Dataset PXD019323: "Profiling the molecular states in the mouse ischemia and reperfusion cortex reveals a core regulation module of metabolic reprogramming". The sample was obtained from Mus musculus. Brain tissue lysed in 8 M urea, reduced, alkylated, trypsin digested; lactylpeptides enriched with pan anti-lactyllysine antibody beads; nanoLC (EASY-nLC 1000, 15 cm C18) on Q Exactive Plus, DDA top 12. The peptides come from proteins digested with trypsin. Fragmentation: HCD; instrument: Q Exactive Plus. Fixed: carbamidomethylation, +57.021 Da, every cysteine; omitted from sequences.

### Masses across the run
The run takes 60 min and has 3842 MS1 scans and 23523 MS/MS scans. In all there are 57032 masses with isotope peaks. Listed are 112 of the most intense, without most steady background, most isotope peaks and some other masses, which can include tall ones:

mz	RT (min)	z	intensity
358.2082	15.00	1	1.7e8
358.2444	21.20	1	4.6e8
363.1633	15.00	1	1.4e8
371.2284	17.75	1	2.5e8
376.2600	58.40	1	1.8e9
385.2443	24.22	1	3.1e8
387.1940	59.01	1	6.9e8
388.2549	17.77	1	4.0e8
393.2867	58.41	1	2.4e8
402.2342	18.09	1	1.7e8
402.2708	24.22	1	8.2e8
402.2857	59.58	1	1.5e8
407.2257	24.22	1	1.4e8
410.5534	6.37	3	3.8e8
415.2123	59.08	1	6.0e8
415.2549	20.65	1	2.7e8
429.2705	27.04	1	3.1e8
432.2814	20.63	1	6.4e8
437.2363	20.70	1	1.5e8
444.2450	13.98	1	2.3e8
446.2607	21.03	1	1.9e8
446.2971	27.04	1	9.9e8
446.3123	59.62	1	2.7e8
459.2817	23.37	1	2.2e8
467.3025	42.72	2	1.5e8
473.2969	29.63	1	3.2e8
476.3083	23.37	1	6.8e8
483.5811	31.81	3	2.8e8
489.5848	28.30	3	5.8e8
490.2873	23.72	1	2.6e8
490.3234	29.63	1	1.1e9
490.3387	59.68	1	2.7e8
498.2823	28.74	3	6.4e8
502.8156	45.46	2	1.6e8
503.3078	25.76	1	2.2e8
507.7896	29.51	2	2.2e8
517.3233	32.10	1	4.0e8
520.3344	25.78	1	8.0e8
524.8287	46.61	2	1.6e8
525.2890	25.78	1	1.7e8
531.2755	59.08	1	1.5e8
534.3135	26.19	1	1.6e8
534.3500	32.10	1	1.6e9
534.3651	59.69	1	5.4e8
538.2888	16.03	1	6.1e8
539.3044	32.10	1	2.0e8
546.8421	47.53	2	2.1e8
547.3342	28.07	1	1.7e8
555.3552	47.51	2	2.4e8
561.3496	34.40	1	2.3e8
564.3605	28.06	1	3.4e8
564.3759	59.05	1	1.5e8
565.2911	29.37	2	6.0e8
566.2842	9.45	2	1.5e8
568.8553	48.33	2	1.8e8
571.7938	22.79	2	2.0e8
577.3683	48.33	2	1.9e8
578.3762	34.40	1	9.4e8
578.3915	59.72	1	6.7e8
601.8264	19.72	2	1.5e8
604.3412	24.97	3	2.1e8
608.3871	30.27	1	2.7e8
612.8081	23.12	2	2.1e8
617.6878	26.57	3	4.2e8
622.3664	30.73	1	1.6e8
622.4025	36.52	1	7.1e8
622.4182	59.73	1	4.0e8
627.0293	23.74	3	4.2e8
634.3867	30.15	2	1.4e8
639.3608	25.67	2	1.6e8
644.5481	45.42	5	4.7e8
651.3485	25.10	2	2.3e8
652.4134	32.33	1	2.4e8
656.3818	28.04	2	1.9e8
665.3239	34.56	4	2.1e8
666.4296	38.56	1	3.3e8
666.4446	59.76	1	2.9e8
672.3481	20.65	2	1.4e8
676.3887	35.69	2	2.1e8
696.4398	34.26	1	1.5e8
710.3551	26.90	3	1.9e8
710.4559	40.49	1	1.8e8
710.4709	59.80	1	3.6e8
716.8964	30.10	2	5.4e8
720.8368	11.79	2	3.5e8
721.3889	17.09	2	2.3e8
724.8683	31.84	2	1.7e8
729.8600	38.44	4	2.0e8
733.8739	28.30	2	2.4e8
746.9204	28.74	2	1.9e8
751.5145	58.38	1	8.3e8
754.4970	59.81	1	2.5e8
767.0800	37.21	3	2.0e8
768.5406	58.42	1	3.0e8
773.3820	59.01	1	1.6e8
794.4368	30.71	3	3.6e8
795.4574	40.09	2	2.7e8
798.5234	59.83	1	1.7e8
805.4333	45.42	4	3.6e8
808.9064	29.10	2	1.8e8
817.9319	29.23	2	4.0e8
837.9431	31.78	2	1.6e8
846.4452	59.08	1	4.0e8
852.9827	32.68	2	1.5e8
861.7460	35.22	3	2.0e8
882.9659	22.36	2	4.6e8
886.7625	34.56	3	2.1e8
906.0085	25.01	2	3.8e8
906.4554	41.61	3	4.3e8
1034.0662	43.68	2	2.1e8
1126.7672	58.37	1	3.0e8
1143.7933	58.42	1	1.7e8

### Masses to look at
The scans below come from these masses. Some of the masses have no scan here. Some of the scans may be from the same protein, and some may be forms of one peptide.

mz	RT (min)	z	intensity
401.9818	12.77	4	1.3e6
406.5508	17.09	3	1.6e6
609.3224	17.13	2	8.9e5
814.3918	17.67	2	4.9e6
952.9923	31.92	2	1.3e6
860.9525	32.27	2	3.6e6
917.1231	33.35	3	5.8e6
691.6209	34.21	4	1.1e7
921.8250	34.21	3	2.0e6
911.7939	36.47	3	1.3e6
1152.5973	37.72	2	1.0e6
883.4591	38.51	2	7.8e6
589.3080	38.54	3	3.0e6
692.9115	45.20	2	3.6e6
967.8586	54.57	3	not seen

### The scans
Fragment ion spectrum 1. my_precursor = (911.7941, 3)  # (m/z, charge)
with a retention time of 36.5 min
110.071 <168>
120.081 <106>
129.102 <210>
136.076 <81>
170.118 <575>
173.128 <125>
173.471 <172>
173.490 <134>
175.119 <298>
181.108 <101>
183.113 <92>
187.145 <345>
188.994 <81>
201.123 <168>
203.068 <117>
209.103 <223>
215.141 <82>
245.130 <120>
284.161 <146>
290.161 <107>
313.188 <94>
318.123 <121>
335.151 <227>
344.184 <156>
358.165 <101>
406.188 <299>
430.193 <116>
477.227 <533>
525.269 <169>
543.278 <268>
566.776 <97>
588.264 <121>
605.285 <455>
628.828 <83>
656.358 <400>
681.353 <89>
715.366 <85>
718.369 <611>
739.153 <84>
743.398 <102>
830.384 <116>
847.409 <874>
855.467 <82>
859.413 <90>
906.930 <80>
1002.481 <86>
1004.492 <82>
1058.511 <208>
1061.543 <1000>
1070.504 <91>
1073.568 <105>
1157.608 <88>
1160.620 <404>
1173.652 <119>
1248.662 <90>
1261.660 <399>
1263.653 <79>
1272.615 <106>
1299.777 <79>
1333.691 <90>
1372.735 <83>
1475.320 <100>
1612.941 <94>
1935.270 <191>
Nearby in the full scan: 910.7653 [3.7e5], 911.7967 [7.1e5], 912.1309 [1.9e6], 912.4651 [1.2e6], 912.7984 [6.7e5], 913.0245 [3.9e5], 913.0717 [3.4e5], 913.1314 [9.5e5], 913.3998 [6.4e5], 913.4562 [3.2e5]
Annotation: 175.119 = y1 | 335.151 = y2 | 406.188 = y3 | 477.227 = y4 | 605.285 = y5 | 718.369 = y6 | 847.409 = y7 | 1061.543 = y8 | 1160.620 = y9 | 1261.660 = y10 | 430.193 = b4 | 543.278 = b5 | 656.358 = b6 | 743.398 = b7 | 1058.511 = b10 | 1272.615 = b12 | 318.123 = y2-NH3 | 588.264 = y5-NH3 | 830.384 = y7-NH3 | 525.269 = b5-H2O | 173.128 = internal-IS-CO | 183.113 = internal-IS-H2O | 187.145 = internal-LT-CO | 201.123 = internal-IS | 203.068 = internal-DS | 215.141 = internal-LT | 313.188 = internal-LQA | 344.184 = internal-K[hydroxyisobutyryl]E
First choice: ADDKLISEEGVDSLTVK[hydroxyisobutyryl]ELQAACR, probable

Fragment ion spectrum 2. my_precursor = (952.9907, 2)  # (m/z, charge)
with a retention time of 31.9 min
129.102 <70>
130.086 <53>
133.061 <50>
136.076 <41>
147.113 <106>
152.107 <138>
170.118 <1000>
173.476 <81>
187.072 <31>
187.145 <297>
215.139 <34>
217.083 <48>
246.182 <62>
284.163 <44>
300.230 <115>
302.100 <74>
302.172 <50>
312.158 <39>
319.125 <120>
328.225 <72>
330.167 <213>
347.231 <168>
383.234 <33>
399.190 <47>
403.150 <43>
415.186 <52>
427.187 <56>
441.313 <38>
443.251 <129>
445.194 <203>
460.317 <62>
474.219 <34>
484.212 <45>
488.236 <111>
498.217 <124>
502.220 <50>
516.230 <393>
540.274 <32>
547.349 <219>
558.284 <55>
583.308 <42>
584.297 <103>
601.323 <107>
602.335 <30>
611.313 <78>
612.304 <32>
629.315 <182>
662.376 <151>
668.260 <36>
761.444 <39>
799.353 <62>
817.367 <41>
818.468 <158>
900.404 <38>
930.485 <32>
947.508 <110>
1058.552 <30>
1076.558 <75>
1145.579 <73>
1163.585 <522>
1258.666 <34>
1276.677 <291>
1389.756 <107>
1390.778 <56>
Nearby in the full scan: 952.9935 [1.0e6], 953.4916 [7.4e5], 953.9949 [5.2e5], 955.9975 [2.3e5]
Annotation: 147.113 = y1 | 246.182 = y2 | 347.231 = y3 | 460.317 = y4 | 547.349 = y5 | 662.376 = y6 | 761.444 = y7 | 818.468 = y8 | 947.508 = y9 | 1076.558 = y10 | 1163.585 = y11 | 1276.677 = y12 | 1389.756 = y13 | 187.072 = b2 | 302.100 = b3 | 516.230 = b4 | 629.315 = b5 | 129.102 = y1-H2O | 130.086 = y1-NH3 | 930.485 = y9-NH3 | 1058.552 = y10-H2O | 1145.579 = y11-H2O | 1258.666 = y12-H2O | 498.217 = b4-H2O | 611.313 = b5-H2O | 488.236 = a4 | 601.323 = a5 | 187.145 = internal-LT-CO | 215.139 = internal-LT | 217.083 = internal-SE | 284.163 = internal-SLT-H2O | 300.230 = internal-K[hydroxyisobutyryl]L-CO | 302.172 = internal-SLT | 328.225 = internal-K[hydroxyisobutyryl]L | 330.167 = internal-DK[hydroxyisobutyryl] | 403.150 = internal-SEEG | 415.186 = internal-EEGV | 443.251 = internal-DK[hydroxyisobutyryl]L | 445.194 = internal-DDK[hydroxyisobutyryl]
First choice: ADDK[hydroxyisobutyryl]LISEEGVDSLTVK, probable

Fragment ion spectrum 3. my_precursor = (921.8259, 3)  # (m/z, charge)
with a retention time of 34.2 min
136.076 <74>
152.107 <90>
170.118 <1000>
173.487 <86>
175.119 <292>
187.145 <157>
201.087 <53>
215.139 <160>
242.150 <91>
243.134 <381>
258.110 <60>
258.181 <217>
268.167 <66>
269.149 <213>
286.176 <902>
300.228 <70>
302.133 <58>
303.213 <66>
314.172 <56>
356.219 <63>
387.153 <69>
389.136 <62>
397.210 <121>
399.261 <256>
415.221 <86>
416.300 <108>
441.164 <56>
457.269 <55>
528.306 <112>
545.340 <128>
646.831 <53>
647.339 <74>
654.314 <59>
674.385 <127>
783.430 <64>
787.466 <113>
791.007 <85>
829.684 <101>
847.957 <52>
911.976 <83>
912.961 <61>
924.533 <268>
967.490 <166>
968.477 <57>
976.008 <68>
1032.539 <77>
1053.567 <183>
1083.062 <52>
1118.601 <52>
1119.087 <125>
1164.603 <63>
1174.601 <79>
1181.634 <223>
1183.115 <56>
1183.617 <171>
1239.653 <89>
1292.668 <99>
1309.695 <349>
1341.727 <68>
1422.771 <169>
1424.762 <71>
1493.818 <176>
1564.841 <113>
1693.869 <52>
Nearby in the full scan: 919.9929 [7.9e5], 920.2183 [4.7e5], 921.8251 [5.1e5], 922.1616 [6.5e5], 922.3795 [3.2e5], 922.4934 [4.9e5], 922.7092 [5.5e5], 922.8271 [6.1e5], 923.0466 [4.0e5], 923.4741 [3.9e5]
Annotation: 175.119 = y1 | 303.213 = y2 | 416.300 = y3 | 545.340 = y4 | 674.385 = y5 | 787.466 = y6 | 924.533 = y7 | 1053.567 = y8 | 1181.634 = y9 | 1309.695 = y10 | 1422.771 = y11 | 1493.818 = y12 | 1564.841 = y13 | 1693.869 = y14 | 911.976 = y15^2 | 976.008 = y16^2 | 1032.539 = y17^2 | 1083.062 = y18^2 | 1118.601 = y19^2 | 1183.115 = y20^2 | 1239.653 = y21^2 | 286.176 = b2 | 399.261 = b3 | 528.306 = b4 | 1174.601 = b20^2 | 1164.603 = y9-NH3 | 1292.668 = y10-NH3 | 646.831 = y10-NH3^2 | 967.490 = y16-NH3^2 | 268.167 = b2-H2O | 269.149 = b2-NH3 | 258.181 = a2 | 187.145 = internal-TL-CO | 201.087 = internal-EA | 215.139 = internal-TL | 242.150 = internal-LQ | 243.134 = internal-LE | 258.110 = internal-QE | 302.133 = internal-EAT | 314.172 = internal-LEA | 387.153 = internal-QEE | 415.221 = internal-LEAT | 457.269 = internal-K[hydroxyisobutyryl]LE | 647.339 = y10-NH3^2 M+1
First choice: AK[hydroxyisobutyryl]LEATLQEEAAIQQEHLEELKR, probable

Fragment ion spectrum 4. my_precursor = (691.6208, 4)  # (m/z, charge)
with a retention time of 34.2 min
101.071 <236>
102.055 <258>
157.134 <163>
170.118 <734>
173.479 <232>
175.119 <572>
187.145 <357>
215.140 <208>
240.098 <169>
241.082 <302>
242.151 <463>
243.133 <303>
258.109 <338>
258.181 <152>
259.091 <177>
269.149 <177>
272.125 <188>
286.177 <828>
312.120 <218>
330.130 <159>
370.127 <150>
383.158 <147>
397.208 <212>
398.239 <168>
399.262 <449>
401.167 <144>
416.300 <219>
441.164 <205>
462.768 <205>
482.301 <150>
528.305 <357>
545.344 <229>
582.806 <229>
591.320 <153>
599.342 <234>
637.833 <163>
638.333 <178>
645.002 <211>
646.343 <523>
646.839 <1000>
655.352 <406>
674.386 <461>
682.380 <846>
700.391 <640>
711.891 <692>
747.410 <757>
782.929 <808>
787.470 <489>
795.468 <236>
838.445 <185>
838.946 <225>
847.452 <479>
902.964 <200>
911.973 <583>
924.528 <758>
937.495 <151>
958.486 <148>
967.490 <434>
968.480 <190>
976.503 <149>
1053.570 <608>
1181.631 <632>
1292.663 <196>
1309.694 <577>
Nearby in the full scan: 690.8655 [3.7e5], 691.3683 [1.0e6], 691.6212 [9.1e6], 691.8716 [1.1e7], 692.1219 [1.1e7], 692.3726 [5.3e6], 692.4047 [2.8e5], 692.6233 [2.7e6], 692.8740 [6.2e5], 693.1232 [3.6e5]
Same neutral mass as scan 3, in a different charge state and at about the same time. Shared peaks include that scan's y4, y5, y6, y7, y8, y9, y10 and y15^2.
Annotation: 175.119 = y1 | 416.300 = y3 | 545.344 = y4 | 674.386 = y5 | 787.470 = y6 | 924.528 = y7 | 462.768 = y7^2 | 1053.570 = y8 | 1181.631 = y9 | 591.320 = y9^2 | 1309.694 = y10 | 655.352 = y10^2 | 711.891 = y11^2 | 747.410 = y12^2 | 782.929 = y13^2 | 847.452 = y14^2 | 911.973 = y15^2 | 286.177 = b2 | 399.262 = b3 | 528.305 = b4 | 599.342 = b5 | 700.391 = b6 | 582.806 = y9-NH3^2 | 1292.663 = y10-NH3 | 646.343 = y10-H2O^2 | 646.839 = y10-NH3^2 | 838.445 = y14-H2O^2 | 902.964 = y15-H2O^2 | 967.490 = y16-NH3^2 | 269.149 = b2-NH3 | 682.380 = b6-H2O | 795.468 = b7-H2O | 398.239 = b7-H2O^2 | 258.181 = a2 | 187.145 = internal-TL-CO | 215.140 = internal-TL | 240.098 = internal-QE-H2O | 242.151 = internal-LQ | 243.133 = internal-LE | 258.109 = internal-QE | 272.125 = internal-EAA | 312.120 = internal-EEA-H2O | 330.130 = internal-EEA | 401.167 = internal-EEAA | 101.071 = immonium Q | 102.055 = immonium E | 838.946 = y14-H2O^2 M+1
First choice: AK[hydroxyisobutyryl]LEATLQEEAAIQQEHLEELKR, probable

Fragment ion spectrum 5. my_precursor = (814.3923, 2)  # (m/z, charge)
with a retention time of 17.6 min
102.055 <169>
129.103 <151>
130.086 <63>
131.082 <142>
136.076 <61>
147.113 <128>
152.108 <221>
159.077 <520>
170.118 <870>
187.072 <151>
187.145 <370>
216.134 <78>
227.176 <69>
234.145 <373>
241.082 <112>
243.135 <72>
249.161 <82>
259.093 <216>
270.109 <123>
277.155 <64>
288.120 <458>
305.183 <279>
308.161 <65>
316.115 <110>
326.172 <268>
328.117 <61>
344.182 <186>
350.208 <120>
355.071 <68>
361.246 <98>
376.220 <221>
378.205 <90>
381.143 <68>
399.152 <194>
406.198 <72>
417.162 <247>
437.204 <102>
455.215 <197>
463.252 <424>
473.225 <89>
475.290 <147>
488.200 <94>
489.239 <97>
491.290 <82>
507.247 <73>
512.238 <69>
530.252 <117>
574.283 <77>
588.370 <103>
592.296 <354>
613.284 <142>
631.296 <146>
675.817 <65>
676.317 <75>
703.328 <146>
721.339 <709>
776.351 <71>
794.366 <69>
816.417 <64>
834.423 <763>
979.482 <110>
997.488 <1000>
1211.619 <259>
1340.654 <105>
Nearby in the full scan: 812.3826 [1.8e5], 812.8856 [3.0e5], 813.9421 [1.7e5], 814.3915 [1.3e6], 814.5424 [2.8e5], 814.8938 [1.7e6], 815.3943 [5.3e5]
Annotation: 147.113 = y1 | 234.145 = y2 | 305.183 = y3 | 376.220 = y4 | 463.252 = y5 | 592.296 = y6 | 721.339 = y7 | 834.423 = y8 | 997.488 = y9 | 1211.619 = y10 | 1340.654 = y11 | 159.077 = b2 | 288.120 = b3 | 417.162 = b4 | 631.296 = b5 | 794.366 = b6 | 129.103 = y1-H2O | 130.086 = y1-NH3 | 216.134 = y2-H2O | 574.283 = y6-H2O | 703.328 = y7-H2O | 816.417 = y8-H2O | 979.482 = y9-H2O | 270.109 = b3-H2O | 399.152 = b4-H2O | 613.284 = b5-H2O | 776.351 = b6-H2O | 131.082 = a2 | 187.072 = internal-GE | 241.082 = internal-EE-H2O | 243.135 = internal-IE | 249.161 = internal-YI-CO | 259.093 = internal-EE | 277.155 = internal-YI | 316.115 = internal-GEE | 326.172 = internal-EK[hydroxyisobutyryl]-H2O | 344.182 = internal-EK[hydroxyisobutyryl] | 350.208 = internal-K[hydroxyisobutyryl]Y-CO | 378.205 = internal-K[hydroxyisobutyryl]Y | 406.198 = internal-YIE | 455.215 = internal-EEK[hydroxyisobutyryl]-H2O | 473.225 = internal-EEK[hydroxyisobutyryl] | 489.239 = internal-EK[hydroxyisobutyryl]Y-H2O | 491.290 = internal-K[hydroxyisobutyryl]YI | 507.247 = internal-EK[hydroxyisobutyryl]Y | 530.252 = internal-GEEK[hydroxyisobutyryl] | 102.055 = immonium E | 136.076 = immonium Y
First choice: TGEEK[hydroxyisobutyryl]YIEESAASK, probable

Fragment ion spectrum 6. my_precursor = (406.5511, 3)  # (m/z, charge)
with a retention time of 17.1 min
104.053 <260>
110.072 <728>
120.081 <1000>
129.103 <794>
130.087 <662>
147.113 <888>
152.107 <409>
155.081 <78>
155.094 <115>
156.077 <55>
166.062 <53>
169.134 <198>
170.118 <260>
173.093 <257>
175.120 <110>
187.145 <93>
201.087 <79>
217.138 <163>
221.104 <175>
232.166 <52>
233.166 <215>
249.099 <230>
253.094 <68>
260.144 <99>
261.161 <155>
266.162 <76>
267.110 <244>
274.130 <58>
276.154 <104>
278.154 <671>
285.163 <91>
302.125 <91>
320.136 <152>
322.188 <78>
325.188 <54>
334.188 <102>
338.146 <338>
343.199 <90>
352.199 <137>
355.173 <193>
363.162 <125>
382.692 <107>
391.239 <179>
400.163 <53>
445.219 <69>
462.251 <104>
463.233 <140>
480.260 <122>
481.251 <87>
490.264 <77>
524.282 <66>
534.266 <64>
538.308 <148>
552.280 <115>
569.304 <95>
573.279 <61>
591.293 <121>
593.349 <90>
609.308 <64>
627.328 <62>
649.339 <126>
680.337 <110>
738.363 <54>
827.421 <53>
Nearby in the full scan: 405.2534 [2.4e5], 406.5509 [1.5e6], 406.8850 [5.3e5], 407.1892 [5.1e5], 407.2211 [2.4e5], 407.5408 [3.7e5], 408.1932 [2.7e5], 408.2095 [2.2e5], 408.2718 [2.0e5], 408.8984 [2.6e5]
Annotation: 147.113 = y1 | 278.154 = y2 | 391.239 = y3 | 538.308 = y4 | 201.087 = b2 | 338.146 = b3 | 552.280 = b4 | 680.337 = b5 | 129.103 = y1-H2O | 130.087 = y1-NH3 | 260.144 = y2-H2O | 649.339 = y5-NH3 | 320.136 = b3-H2O | 534.266 = b4-H2O | 173.093 = a2 | 524.282 = a4 | 233.166 = internal-FL-CO | 249.099 = internal-EH-H2O | 261.161 = internal-FL | 267.110 = internal-EH | 343.199 = internal-K[hydroxyisobutyryl]Q | 352.199 = internal-HK[hydroxyisobutyryl] | 480.260 = internal-HK[hydroxyisobutyryl]Q | 490.264 = internal-K[hydroxyisobutyryl]QF | 627.328 = internal-HK[hydroxyisobutyryl]QF | 104.053 = immonium M | 110.072 = immonium H | 120.081 = immonium F
First choice: AEHK[hydroxyisobutyryl]QFLMK, probable

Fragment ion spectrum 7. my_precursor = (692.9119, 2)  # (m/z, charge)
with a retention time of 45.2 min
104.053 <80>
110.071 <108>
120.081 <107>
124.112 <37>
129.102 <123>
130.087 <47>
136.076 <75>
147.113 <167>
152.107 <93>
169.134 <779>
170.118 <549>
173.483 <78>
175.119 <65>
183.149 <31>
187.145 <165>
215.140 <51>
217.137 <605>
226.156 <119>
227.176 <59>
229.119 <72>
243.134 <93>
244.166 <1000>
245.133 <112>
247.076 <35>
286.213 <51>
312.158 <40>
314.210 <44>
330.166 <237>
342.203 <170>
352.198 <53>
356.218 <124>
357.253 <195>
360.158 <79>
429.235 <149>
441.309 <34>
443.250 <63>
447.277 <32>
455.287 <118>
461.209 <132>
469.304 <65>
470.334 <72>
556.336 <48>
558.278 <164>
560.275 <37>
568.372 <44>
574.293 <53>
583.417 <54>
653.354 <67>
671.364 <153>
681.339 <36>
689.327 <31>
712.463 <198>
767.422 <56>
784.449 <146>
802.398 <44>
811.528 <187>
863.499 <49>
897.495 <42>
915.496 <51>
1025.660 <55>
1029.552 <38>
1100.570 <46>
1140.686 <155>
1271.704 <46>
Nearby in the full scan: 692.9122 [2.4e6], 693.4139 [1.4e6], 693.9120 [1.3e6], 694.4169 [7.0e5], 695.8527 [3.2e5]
Annotation: 147.113 = y1 | 244.166 = y2 | 357.253 = y3 | 470.334 = y4 | 583.417 = y5 | 712.463 = y6 | 811.528 = y7 | 1025.660 = y8 | 1140.686 = y9 | 245.133 = b2 | 360.158 = b3 | 574.293 = b4 | 802.398 = b6 | 915.496 = b7 | 129.102 = y1-H2O | 130.087 = y1-NH3 | 226.156 = y2-H2O | 217.137 = a2 | 342.203 = internal-VEL | 356.218 = internal-ELL | 429.235 = internal-DK[hydroxyisobutyryl]V | 443.250 = internal-K[hydroxyisobutyryl]VE | 455.287 = internal-VELL | 461.209 = internal-MDK[hydroxyisobutyryl] | 469.304 = internal-ELLL | 556.336 = internal-K[hydroxyisobutyryl]VEL | 558.278 = internal-DK[hydroxyisobutyryl]VE | 560.275 = internal-MDK[hydroxyisobutyryl]V | 104.053 = immonium M
First choice: LMDK[hydroxyisobutyryl]VELLLPK, probable

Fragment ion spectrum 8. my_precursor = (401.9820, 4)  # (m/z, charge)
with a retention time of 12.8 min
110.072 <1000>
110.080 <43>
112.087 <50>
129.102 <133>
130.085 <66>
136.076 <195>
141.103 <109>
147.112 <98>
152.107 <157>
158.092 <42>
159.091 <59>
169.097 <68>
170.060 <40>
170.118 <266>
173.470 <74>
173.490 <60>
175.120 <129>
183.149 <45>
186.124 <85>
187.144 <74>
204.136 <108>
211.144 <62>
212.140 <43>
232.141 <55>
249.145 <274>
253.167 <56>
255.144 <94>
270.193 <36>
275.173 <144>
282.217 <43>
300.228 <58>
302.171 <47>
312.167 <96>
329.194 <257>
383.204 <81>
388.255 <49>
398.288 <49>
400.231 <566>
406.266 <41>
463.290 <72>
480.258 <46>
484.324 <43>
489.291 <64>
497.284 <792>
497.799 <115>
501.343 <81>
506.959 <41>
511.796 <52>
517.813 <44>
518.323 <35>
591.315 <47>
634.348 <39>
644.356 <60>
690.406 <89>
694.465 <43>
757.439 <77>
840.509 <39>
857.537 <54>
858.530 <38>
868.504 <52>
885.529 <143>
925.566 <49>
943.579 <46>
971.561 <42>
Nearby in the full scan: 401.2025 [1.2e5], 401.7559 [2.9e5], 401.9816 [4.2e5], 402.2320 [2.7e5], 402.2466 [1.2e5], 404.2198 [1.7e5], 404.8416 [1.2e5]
Annotation: 175.120 = y1 | 329.194 = y3 | 400.231 = y4 | 497.284 = y5 | 249.145 = y5^2 | 634.348 = y6 | 484.324 = b3 | 694.465 = b5 | 857.537 = b6 | 971.561 = b7 | 158.092 = y1-NH3 | 255.144 = y2-NH3 | 312.167 = y3-NH3 | 383.204 = y4-NH3 | 480.258 = y5-NH3 | 840.509 = b6-NH3 | 187.144 = a1 | 300.228 = a2 | 943.579 = a7 | 141.103 = internal-PA-CO | 169.097 = internal-PA | 183.149 = internal-PL-CO | 211.144 = internal-PL | 270.193 = internal-LR | 110.072 = immonium H | 112.087 = immonium R-NH3 | 136.076 = immonium Y
First choice: K[hydroxyisobutyryl]LRPLYNHPAGPR, outside chance

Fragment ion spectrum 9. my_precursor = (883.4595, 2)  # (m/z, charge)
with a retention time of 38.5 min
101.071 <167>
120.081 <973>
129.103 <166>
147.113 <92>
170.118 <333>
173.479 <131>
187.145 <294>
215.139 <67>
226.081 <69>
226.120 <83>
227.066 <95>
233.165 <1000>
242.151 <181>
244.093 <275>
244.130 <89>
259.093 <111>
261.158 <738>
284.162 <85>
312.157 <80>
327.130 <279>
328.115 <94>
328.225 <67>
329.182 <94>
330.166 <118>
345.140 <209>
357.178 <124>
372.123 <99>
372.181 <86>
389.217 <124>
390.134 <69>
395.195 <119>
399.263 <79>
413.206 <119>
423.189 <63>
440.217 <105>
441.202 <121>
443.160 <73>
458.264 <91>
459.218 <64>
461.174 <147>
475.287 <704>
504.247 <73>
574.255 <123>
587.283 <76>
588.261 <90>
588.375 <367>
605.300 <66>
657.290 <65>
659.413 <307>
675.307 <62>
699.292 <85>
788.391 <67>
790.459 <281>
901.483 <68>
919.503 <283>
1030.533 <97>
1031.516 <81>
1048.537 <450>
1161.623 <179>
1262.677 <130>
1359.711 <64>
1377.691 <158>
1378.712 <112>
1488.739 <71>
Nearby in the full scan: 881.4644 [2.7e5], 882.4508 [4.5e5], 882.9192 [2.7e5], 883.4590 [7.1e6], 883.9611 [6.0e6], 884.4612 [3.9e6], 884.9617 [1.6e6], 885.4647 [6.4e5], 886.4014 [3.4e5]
Annotation: 147.113 = y1 | 475.287 = y3 | 588.375 = y4 | 659.413 = y5 | 790.459 = y6 | 919.503 = y7 | 1048.537 = y8 | 1161.623 = y9 | 1262.677 = y10 | 1377.691 = y11 | 261.158 = b2 | 389.217 = b3 | 504.247 = b4 | 605.300 = b5 | 129.103 = y1-H2O | 244.130 = y2-NH3 | 458.264 = y3-NH3 | 901.483 = y7-H2O | 1030.533 = y8-H2O | 1031.516 = y8-NH3 | 587.283 = b5-H2O | 588.261 = b5-NH3 | 1488.739 = b12-NH3 | 233.165 = a2 | 187.145 = internal-TI-CO | 215.139 = internal-TI | 242.151 = internal-LQ | 244.093 = internal-QD | 259.093 = internal-EE | 312.157 = internal-DTI-H2O | 327.130 = internal-QDT-H2O | 328.225 = internal-LK[hydroxyisobutyryl] | 329.182 = internal-K[hydroxyisobutyryl]N | 330.166 = internal-DTI | 345.140 = internal-QDT | 357.178 = internal-LQD | 372.123 = internal-EEM-H2O | 372.181 = internal-IEE | 390.134 = internal-EEM | 399.263 = internal-ALK[hydroxyisobutyryl] | 461.174 = internal-EEMA | 101.071 = immonium Q | 120.081 = immonium F
First choice: FLQDTIEEMALK[hydroxyisobutyryl]NK, probable

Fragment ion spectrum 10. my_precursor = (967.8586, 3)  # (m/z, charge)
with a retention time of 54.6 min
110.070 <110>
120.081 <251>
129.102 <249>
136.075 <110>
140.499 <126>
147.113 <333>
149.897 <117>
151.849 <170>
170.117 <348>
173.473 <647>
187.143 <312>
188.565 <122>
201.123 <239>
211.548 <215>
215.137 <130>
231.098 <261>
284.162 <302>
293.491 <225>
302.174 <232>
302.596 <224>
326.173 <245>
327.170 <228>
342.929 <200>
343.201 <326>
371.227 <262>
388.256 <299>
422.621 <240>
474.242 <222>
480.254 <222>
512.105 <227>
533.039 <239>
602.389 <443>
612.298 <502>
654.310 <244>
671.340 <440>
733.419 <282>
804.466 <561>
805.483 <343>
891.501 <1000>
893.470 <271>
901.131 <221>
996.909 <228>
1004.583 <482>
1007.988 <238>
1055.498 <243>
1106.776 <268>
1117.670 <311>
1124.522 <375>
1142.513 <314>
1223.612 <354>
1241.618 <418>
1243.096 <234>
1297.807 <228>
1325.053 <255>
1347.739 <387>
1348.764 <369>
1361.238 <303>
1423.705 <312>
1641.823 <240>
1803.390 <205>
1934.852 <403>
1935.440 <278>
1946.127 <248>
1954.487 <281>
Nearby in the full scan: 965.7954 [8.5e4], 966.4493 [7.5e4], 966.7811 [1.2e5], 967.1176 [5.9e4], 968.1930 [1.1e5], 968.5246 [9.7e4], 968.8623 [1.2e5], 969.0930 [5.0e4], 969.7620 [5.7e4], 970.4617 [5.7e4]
Annotation: 147.113 = y1 | 388.256 = y3 | 602.389 = y4 | 733.419 = y5 | 804.466 = y6 | 891.501 = y7 | 1004.583 = y8 | 1117.670 = y9 | 1347.739 = y11 | 671.340 = b7 | 1055.498 = b11 | 1142.513 = b12 | 1241.618 = b13 | 129.102 = y1-H2O | 371.227 = y3-NH3 | 654.310 = b7-NH3 | 1124.522 = b12-H2O | 1223.612 = b13-H2O | 1423.705 = b15-H2O | 284.162 = internal-SIT-H2O | 302.174 = internal-SIT | 474.242 = internal-MK[hydroxyisobutyryl]Q
First choice: LGPSQSTPTGESVISITELISAMK[hydroxyisobutyryl]QIK, probable

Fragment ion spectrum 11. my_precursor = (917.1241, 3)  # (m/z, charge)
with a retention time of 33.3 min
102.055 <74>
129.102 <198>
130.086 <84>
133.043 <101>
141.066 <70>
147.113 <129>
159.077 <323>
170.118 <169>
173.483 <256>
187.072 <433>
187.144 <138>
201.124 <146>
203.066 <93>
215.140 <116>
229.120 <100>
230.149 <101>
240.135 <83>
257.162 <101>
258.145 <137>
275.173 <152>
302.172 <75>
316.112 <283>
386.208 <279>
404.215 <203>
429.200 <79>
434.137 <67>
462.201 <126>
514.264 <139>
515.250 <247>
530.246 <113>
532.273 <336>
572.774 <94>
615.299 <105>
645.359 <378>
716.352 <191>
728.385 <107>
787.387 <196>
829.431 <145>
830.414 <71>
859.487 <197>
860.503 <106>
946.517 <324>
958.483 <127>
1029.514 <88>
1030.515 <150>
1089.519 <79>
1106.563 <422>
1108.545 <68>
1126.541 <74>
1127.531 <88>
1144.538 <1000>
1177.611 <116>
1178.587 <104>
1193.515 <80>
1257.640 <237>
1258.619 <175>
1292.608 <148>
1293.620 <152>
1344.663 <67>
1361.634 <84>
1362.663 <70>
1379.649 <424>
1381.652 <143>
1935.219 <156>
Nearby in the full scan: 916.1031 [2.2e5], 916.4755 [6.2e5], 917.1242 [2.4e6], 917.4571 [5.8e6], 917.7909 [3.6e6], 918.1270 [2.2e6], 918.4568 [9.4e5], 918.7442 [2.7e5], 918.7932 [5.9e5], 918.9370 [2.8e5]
Annotation: 147.113 = y1 | 275.173 = y2 | 404.215 = y3 | 532.273 = y4 | 645.359 = y5 | 859.487 = y6 | 946.517 = y7 | 1106.563 = y8 | 1292.608 = y10 | 1379.649 = y11 | 187.072 = b2 | 316.112 = b3 | 429.200 = b4 | 530.246 = b5 | 787.387 = b7 | 1029.514 = b9 | 1144.538 = b10 | 572.774 = b10^2 | 1257.640 = b11 | 129.102 = y1-H2O | 130.086 = y1-NH3 | 257.162 = y2-H2O | 258.145 = y2-NH3 | 386.208 = y3-H2O | 514.264 = y4-H2O | 1089.519 = y8-NH3 | 1361.634 = y11-H2O | 1126.541 = b10-H2O | 1127.531 = b10-NH3 | 1293.620 = b22-NH3^2 | 159.077 = a2 | 187.144 = internal-IT-CO | 201.124 = internal-LS | 203.066 = internal-SD | 215.140 = internal-IT | 229.120 = internal-ID | 230.149 = internal-TK | 302.172 = internal-SK[hydroxyisobutyryl] | 434.137 = internal-SDAC | 462.201 = internal-CSK[hydroxyisobutyryl] | 102.055 = immonium E | 133.043 = immonium C(cam)
First choice: GEEITKEEIDILSDACSK[hydroxyisobutyryl]LQEQK, probable

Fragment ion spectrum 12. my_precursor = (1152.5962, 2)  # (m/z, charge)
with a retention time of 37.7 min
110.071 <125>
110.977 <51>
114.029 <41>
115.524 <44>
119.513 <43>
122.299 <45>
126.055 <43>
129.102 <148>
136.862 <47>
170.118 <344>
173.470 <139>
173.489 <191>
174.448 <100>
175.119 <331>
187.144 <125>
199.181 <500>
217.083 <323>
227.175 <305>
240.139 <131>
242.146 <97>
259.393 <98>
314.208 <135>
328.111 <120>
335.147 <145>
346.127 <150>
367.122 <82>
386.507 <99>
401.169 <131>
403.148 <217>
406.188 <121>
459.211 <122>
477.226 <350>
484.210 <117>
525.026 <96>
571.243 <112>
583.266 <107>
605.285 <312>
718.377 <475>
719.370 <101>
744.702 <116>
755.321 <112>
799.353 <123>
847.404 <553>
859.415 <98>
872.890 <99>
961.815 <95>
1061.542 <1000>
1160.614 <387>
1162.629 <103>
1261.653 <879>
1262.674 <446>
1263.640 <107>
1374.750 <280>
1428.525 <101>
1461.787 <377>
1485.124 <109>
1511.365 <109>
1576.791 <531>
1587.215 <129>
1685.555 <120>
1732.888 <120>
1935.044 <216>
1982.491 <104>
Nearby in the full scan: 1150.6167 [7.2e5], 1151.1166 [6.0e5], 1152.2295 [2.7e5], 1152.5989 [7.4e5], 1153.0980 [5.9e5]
Relative to scan 1, this peptide measures about 429.18 Da lighter. Recurring here: scan 1's y3, y4, y5, y6, y7, y8, y9 and y10. Moved by the same mass: that scan's b6 to 227.175 (b2 here), b7 to 314.208 (b3 here).
Annotation: 175.119 = y1 | 335.147 = y2 | 406.188 = y3 | 477.226 = y4 | 605.285 = y5 | 718.377 = y6 | 847.404 = y7 | 1061.542 = y8 | 1160.614 = y9 | 1261.653 = y10 | 1374.750 = y11 | 1461.787 = y12 | 1576.791 = y13 | 1732.888 = y15 | 227.175 = b2 | 314.208 = b3 | 459.211 = y4-H2O | 199.181 = a2 | 217.083 = internal-SE | 346.127 = internal-SEE | 401.169 = internal-EGVD | 403.148 = internal-SEEG
First choice: LISEEGVDSLTVK[hydroxyisobutyryl]ELQAACR, probable

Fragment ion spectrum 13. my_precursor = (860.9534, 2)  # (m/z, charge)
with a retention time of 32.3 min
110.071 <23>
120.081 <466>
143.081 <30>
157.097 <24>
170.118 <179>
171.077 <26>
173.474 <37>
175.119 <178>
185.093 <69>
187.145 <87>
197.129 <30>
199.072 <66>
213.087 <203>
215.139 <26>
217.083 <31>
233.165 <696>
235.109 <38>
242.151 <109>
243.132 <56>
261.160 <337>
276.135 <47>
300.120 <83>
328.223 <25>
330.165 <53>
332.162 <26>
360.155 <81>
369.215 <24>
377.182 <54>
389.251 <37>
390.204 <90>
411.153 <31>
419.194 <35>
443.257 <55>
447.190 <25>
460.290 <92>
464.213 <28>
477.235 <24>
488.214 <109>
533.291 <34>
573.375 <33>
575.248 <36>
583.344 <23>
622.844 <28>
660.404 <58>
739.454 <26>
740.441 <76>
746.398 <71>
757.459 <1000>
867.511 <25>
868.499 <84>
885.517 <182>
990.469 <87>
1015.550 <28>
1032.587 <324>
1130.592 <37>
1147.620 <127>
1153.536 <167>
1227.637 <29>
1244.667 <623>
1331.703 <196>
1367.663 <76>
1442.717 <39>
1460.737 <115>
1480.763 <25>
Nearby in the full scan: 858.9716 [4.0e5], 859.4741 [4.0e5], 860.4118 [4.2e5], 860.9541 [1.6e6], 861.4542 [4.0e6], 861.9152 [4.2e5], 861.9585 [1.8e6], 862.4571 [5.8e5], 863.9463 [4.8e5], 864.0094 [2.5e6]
Annotation: 175.119 = y1 | 389.251 = y2 | 460.290 = y3 | 573.375 = y4 | 660.404 = y5 | 757.459 = y6 | 885.517 = y7 | 443.257 = y7^2 | 1032.587 = y8 | 1147.620 = y9 | 1244.667 = y10 | 622.844 = y10^2 | 1331.703 = y11 | 1460.737 = y12 | 261.160 = b2 | 390.204 = b3 | 477.235 = b4 | 739.454 = y6-H2O | 867.511 = y7-H2O | 868.499 = y7-NH3 | 1015.550 = y8-NH3 | 1130.592 = y9-NH3 | 1227.637 = y10-NH3 | 233.165 = a2 | 157.097 = internal-SP-CO | 185.093 = internal-SP | 199.072 = internal-ES-H2O | 213.087 = internal-PD | 217.083 = internal-ES | 276.135 = internal-FQ | 300.120 = internal-SPD | 330.165 = internal-LES | 360.155 = internal-PDF | 369.215 = internal-PSIA | 447.190 = internal-SPDF | 488.214 = internal-PDFQ | 583.344 = internal-PSIAK[hydroxyisobutyryl] | 120.081 = immonium F
First choice: FLESPDFQPSIAK[hydroxyisobutyryl]R, probable

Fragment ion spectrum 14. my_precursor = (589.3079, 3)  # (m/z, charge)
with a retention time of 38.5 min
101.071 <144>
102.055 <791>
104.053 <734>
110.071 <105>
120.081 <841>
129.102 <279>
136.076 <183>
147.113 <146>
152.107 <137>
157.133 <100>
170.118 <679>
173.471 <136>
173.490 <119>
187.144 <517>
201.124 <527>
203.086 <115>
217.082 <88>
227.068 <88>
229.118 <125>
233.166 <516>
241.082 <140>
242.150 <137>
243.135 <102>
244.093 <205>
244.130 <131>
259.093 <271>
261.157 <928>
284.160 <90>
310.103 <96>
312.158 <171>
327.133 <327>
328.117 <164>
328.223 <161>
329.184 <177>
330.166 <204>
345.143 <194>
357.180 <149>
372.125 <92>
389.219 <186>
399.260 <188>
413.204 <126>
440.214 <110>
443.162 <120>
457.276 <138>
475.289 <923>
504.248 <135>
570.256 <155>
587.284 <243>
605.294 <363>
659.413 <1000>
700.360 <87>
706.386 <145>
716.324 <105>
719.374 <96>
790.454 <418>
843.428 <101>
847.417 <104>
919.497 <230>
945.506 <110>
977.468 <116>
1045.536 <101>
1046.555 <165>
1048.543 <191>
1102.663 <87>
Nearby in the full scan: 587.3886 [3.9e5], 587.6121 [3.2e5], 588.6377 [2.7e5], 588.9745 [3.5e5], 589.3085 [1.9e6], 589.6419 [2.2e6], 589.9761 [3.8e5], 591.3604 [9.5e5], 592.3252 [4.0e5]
Same neutral mass as scan 9, in a different charge state and at about the same time. Recurring here: scan 9's b4, b5, y1, y3, y5, y6, y7 and y8.
Annotation: 147.113 = y1 | 475.289 = y3 | 659.413 = y5 | 790.454 = y6 | 919.497 = y7 | 1048.543 = y8 | 261.157 = b2 | 389.219 = b3 | 504.248 = b4 | 605.294 = b5 | 847.417 = b7 | 129.102 = y1-H2O | 244.130 = y2-NH3 | 457.276 = y3-H2O | 587.284 = b5-H2O | 700.360 = b6-H2O | 233.166 = a2 | 203.086 = internal-MA | 217.082 = internal-DT | 241.082 = internal-EE-H2O | 242.150 = internal-LQ | 243.135 = internal-IE | 244.093 = internal-QD | 259.093 = internal-EE | 312.158 = internal-DTI-H2O | 327.133 = internal-QDT-H2O | 328.223 = internal-LK[hydroxyisobutyryl] | 329.184 = internal-K[hydroxyisobutyryl]N | 330.166 = internal-DTI | 345.143 = internal-QDT | 357.180 = internal-LQD | 399.260 = internal-ALK[hydroxyisobutyryl] | 101.071 = immonium Q | 102.055 = immonium E | 104.053 = immonium M | 120.081 = immonium F
First choice: FLQDTIEEMALK[hydroxyisobutyryl]NK, probable

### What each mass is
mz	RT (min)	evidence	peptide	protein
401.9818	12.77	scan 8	K[hydroxyisobutyryl]LRPLYNHPAGPR (only a guess)	Mpc2, if the peptide is right
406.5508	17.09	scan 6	AEHK[hydroxyisobutyryl]QFLMK	Ppp2r5a
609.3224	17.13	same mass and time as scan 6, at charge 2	AEHK[hydroxyisobutyryl]QFLMK	Ppp2r5a
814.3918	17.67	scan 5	TGEEK[hydroxyisobutyryl]YIEESAASK	Letm1
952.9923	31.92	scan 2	ADDK[hydroxyisobutyryl]LISEEGVDSLTVK	Letm1
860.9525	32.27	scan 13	FLESPDFQPSIAK[hydroxyisobutyryl]R	Ppp2r5a
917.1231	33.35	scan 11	GEEITKEEIDILSDACSK[hydroxyisobutyryl]LQEQK	Letm1
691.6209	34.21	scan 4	AK[hydroxyisobutyryl]LEATLQEEAAIQQEHLEELKR	Letm1
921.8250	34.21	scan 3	AK[hydroxyisobutyryl]LEATLQEEAAIQQEHLEELKR	Letm1
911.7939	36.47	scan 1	ADDKLISEEGVDSLTVK[hydroxyisobutyryl]ELQAACR	Letm1
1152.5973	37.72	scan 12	LISEEGVDSLTVK[hydroxyisobutyryl]ELQAACR	Letm1
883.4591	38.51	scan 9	FLQDTIEEMALK[hydroxyisobutyryl]NK	Letm1
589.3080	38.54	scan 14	FLQDTIEEMALK[hydroxyisobutyryl]NK	Letm1
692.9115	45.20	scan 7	LMDK[hydroxyisobutyryl]VELLLPK	Mpc2
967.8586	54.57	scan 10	LGPSQSTPTGESVISITELISAMK[hydroxyisobutyryl]QIK	Letm1

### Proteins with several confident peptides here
- Scans 1, 2, 3, 4, 5, 9, 10, 11, 12 and 14: 8 peptides of Mitochondrial proton/calcium exchanger protein (Letm1, Q9Z2I0). These scans cover residues 262-275, 356-379, 463-485, 536-558, 592-605 and 634-660 of its 738 residues.
- Scans 6 and 13: 2 peptides of Serine/threonine-protein phosphatase 2A 56 kDa regulatory subunit alpha isoform (Ppp2r5a, Q6PD03). These scans cover residues 169-182 and 266-274 of its 486 residues.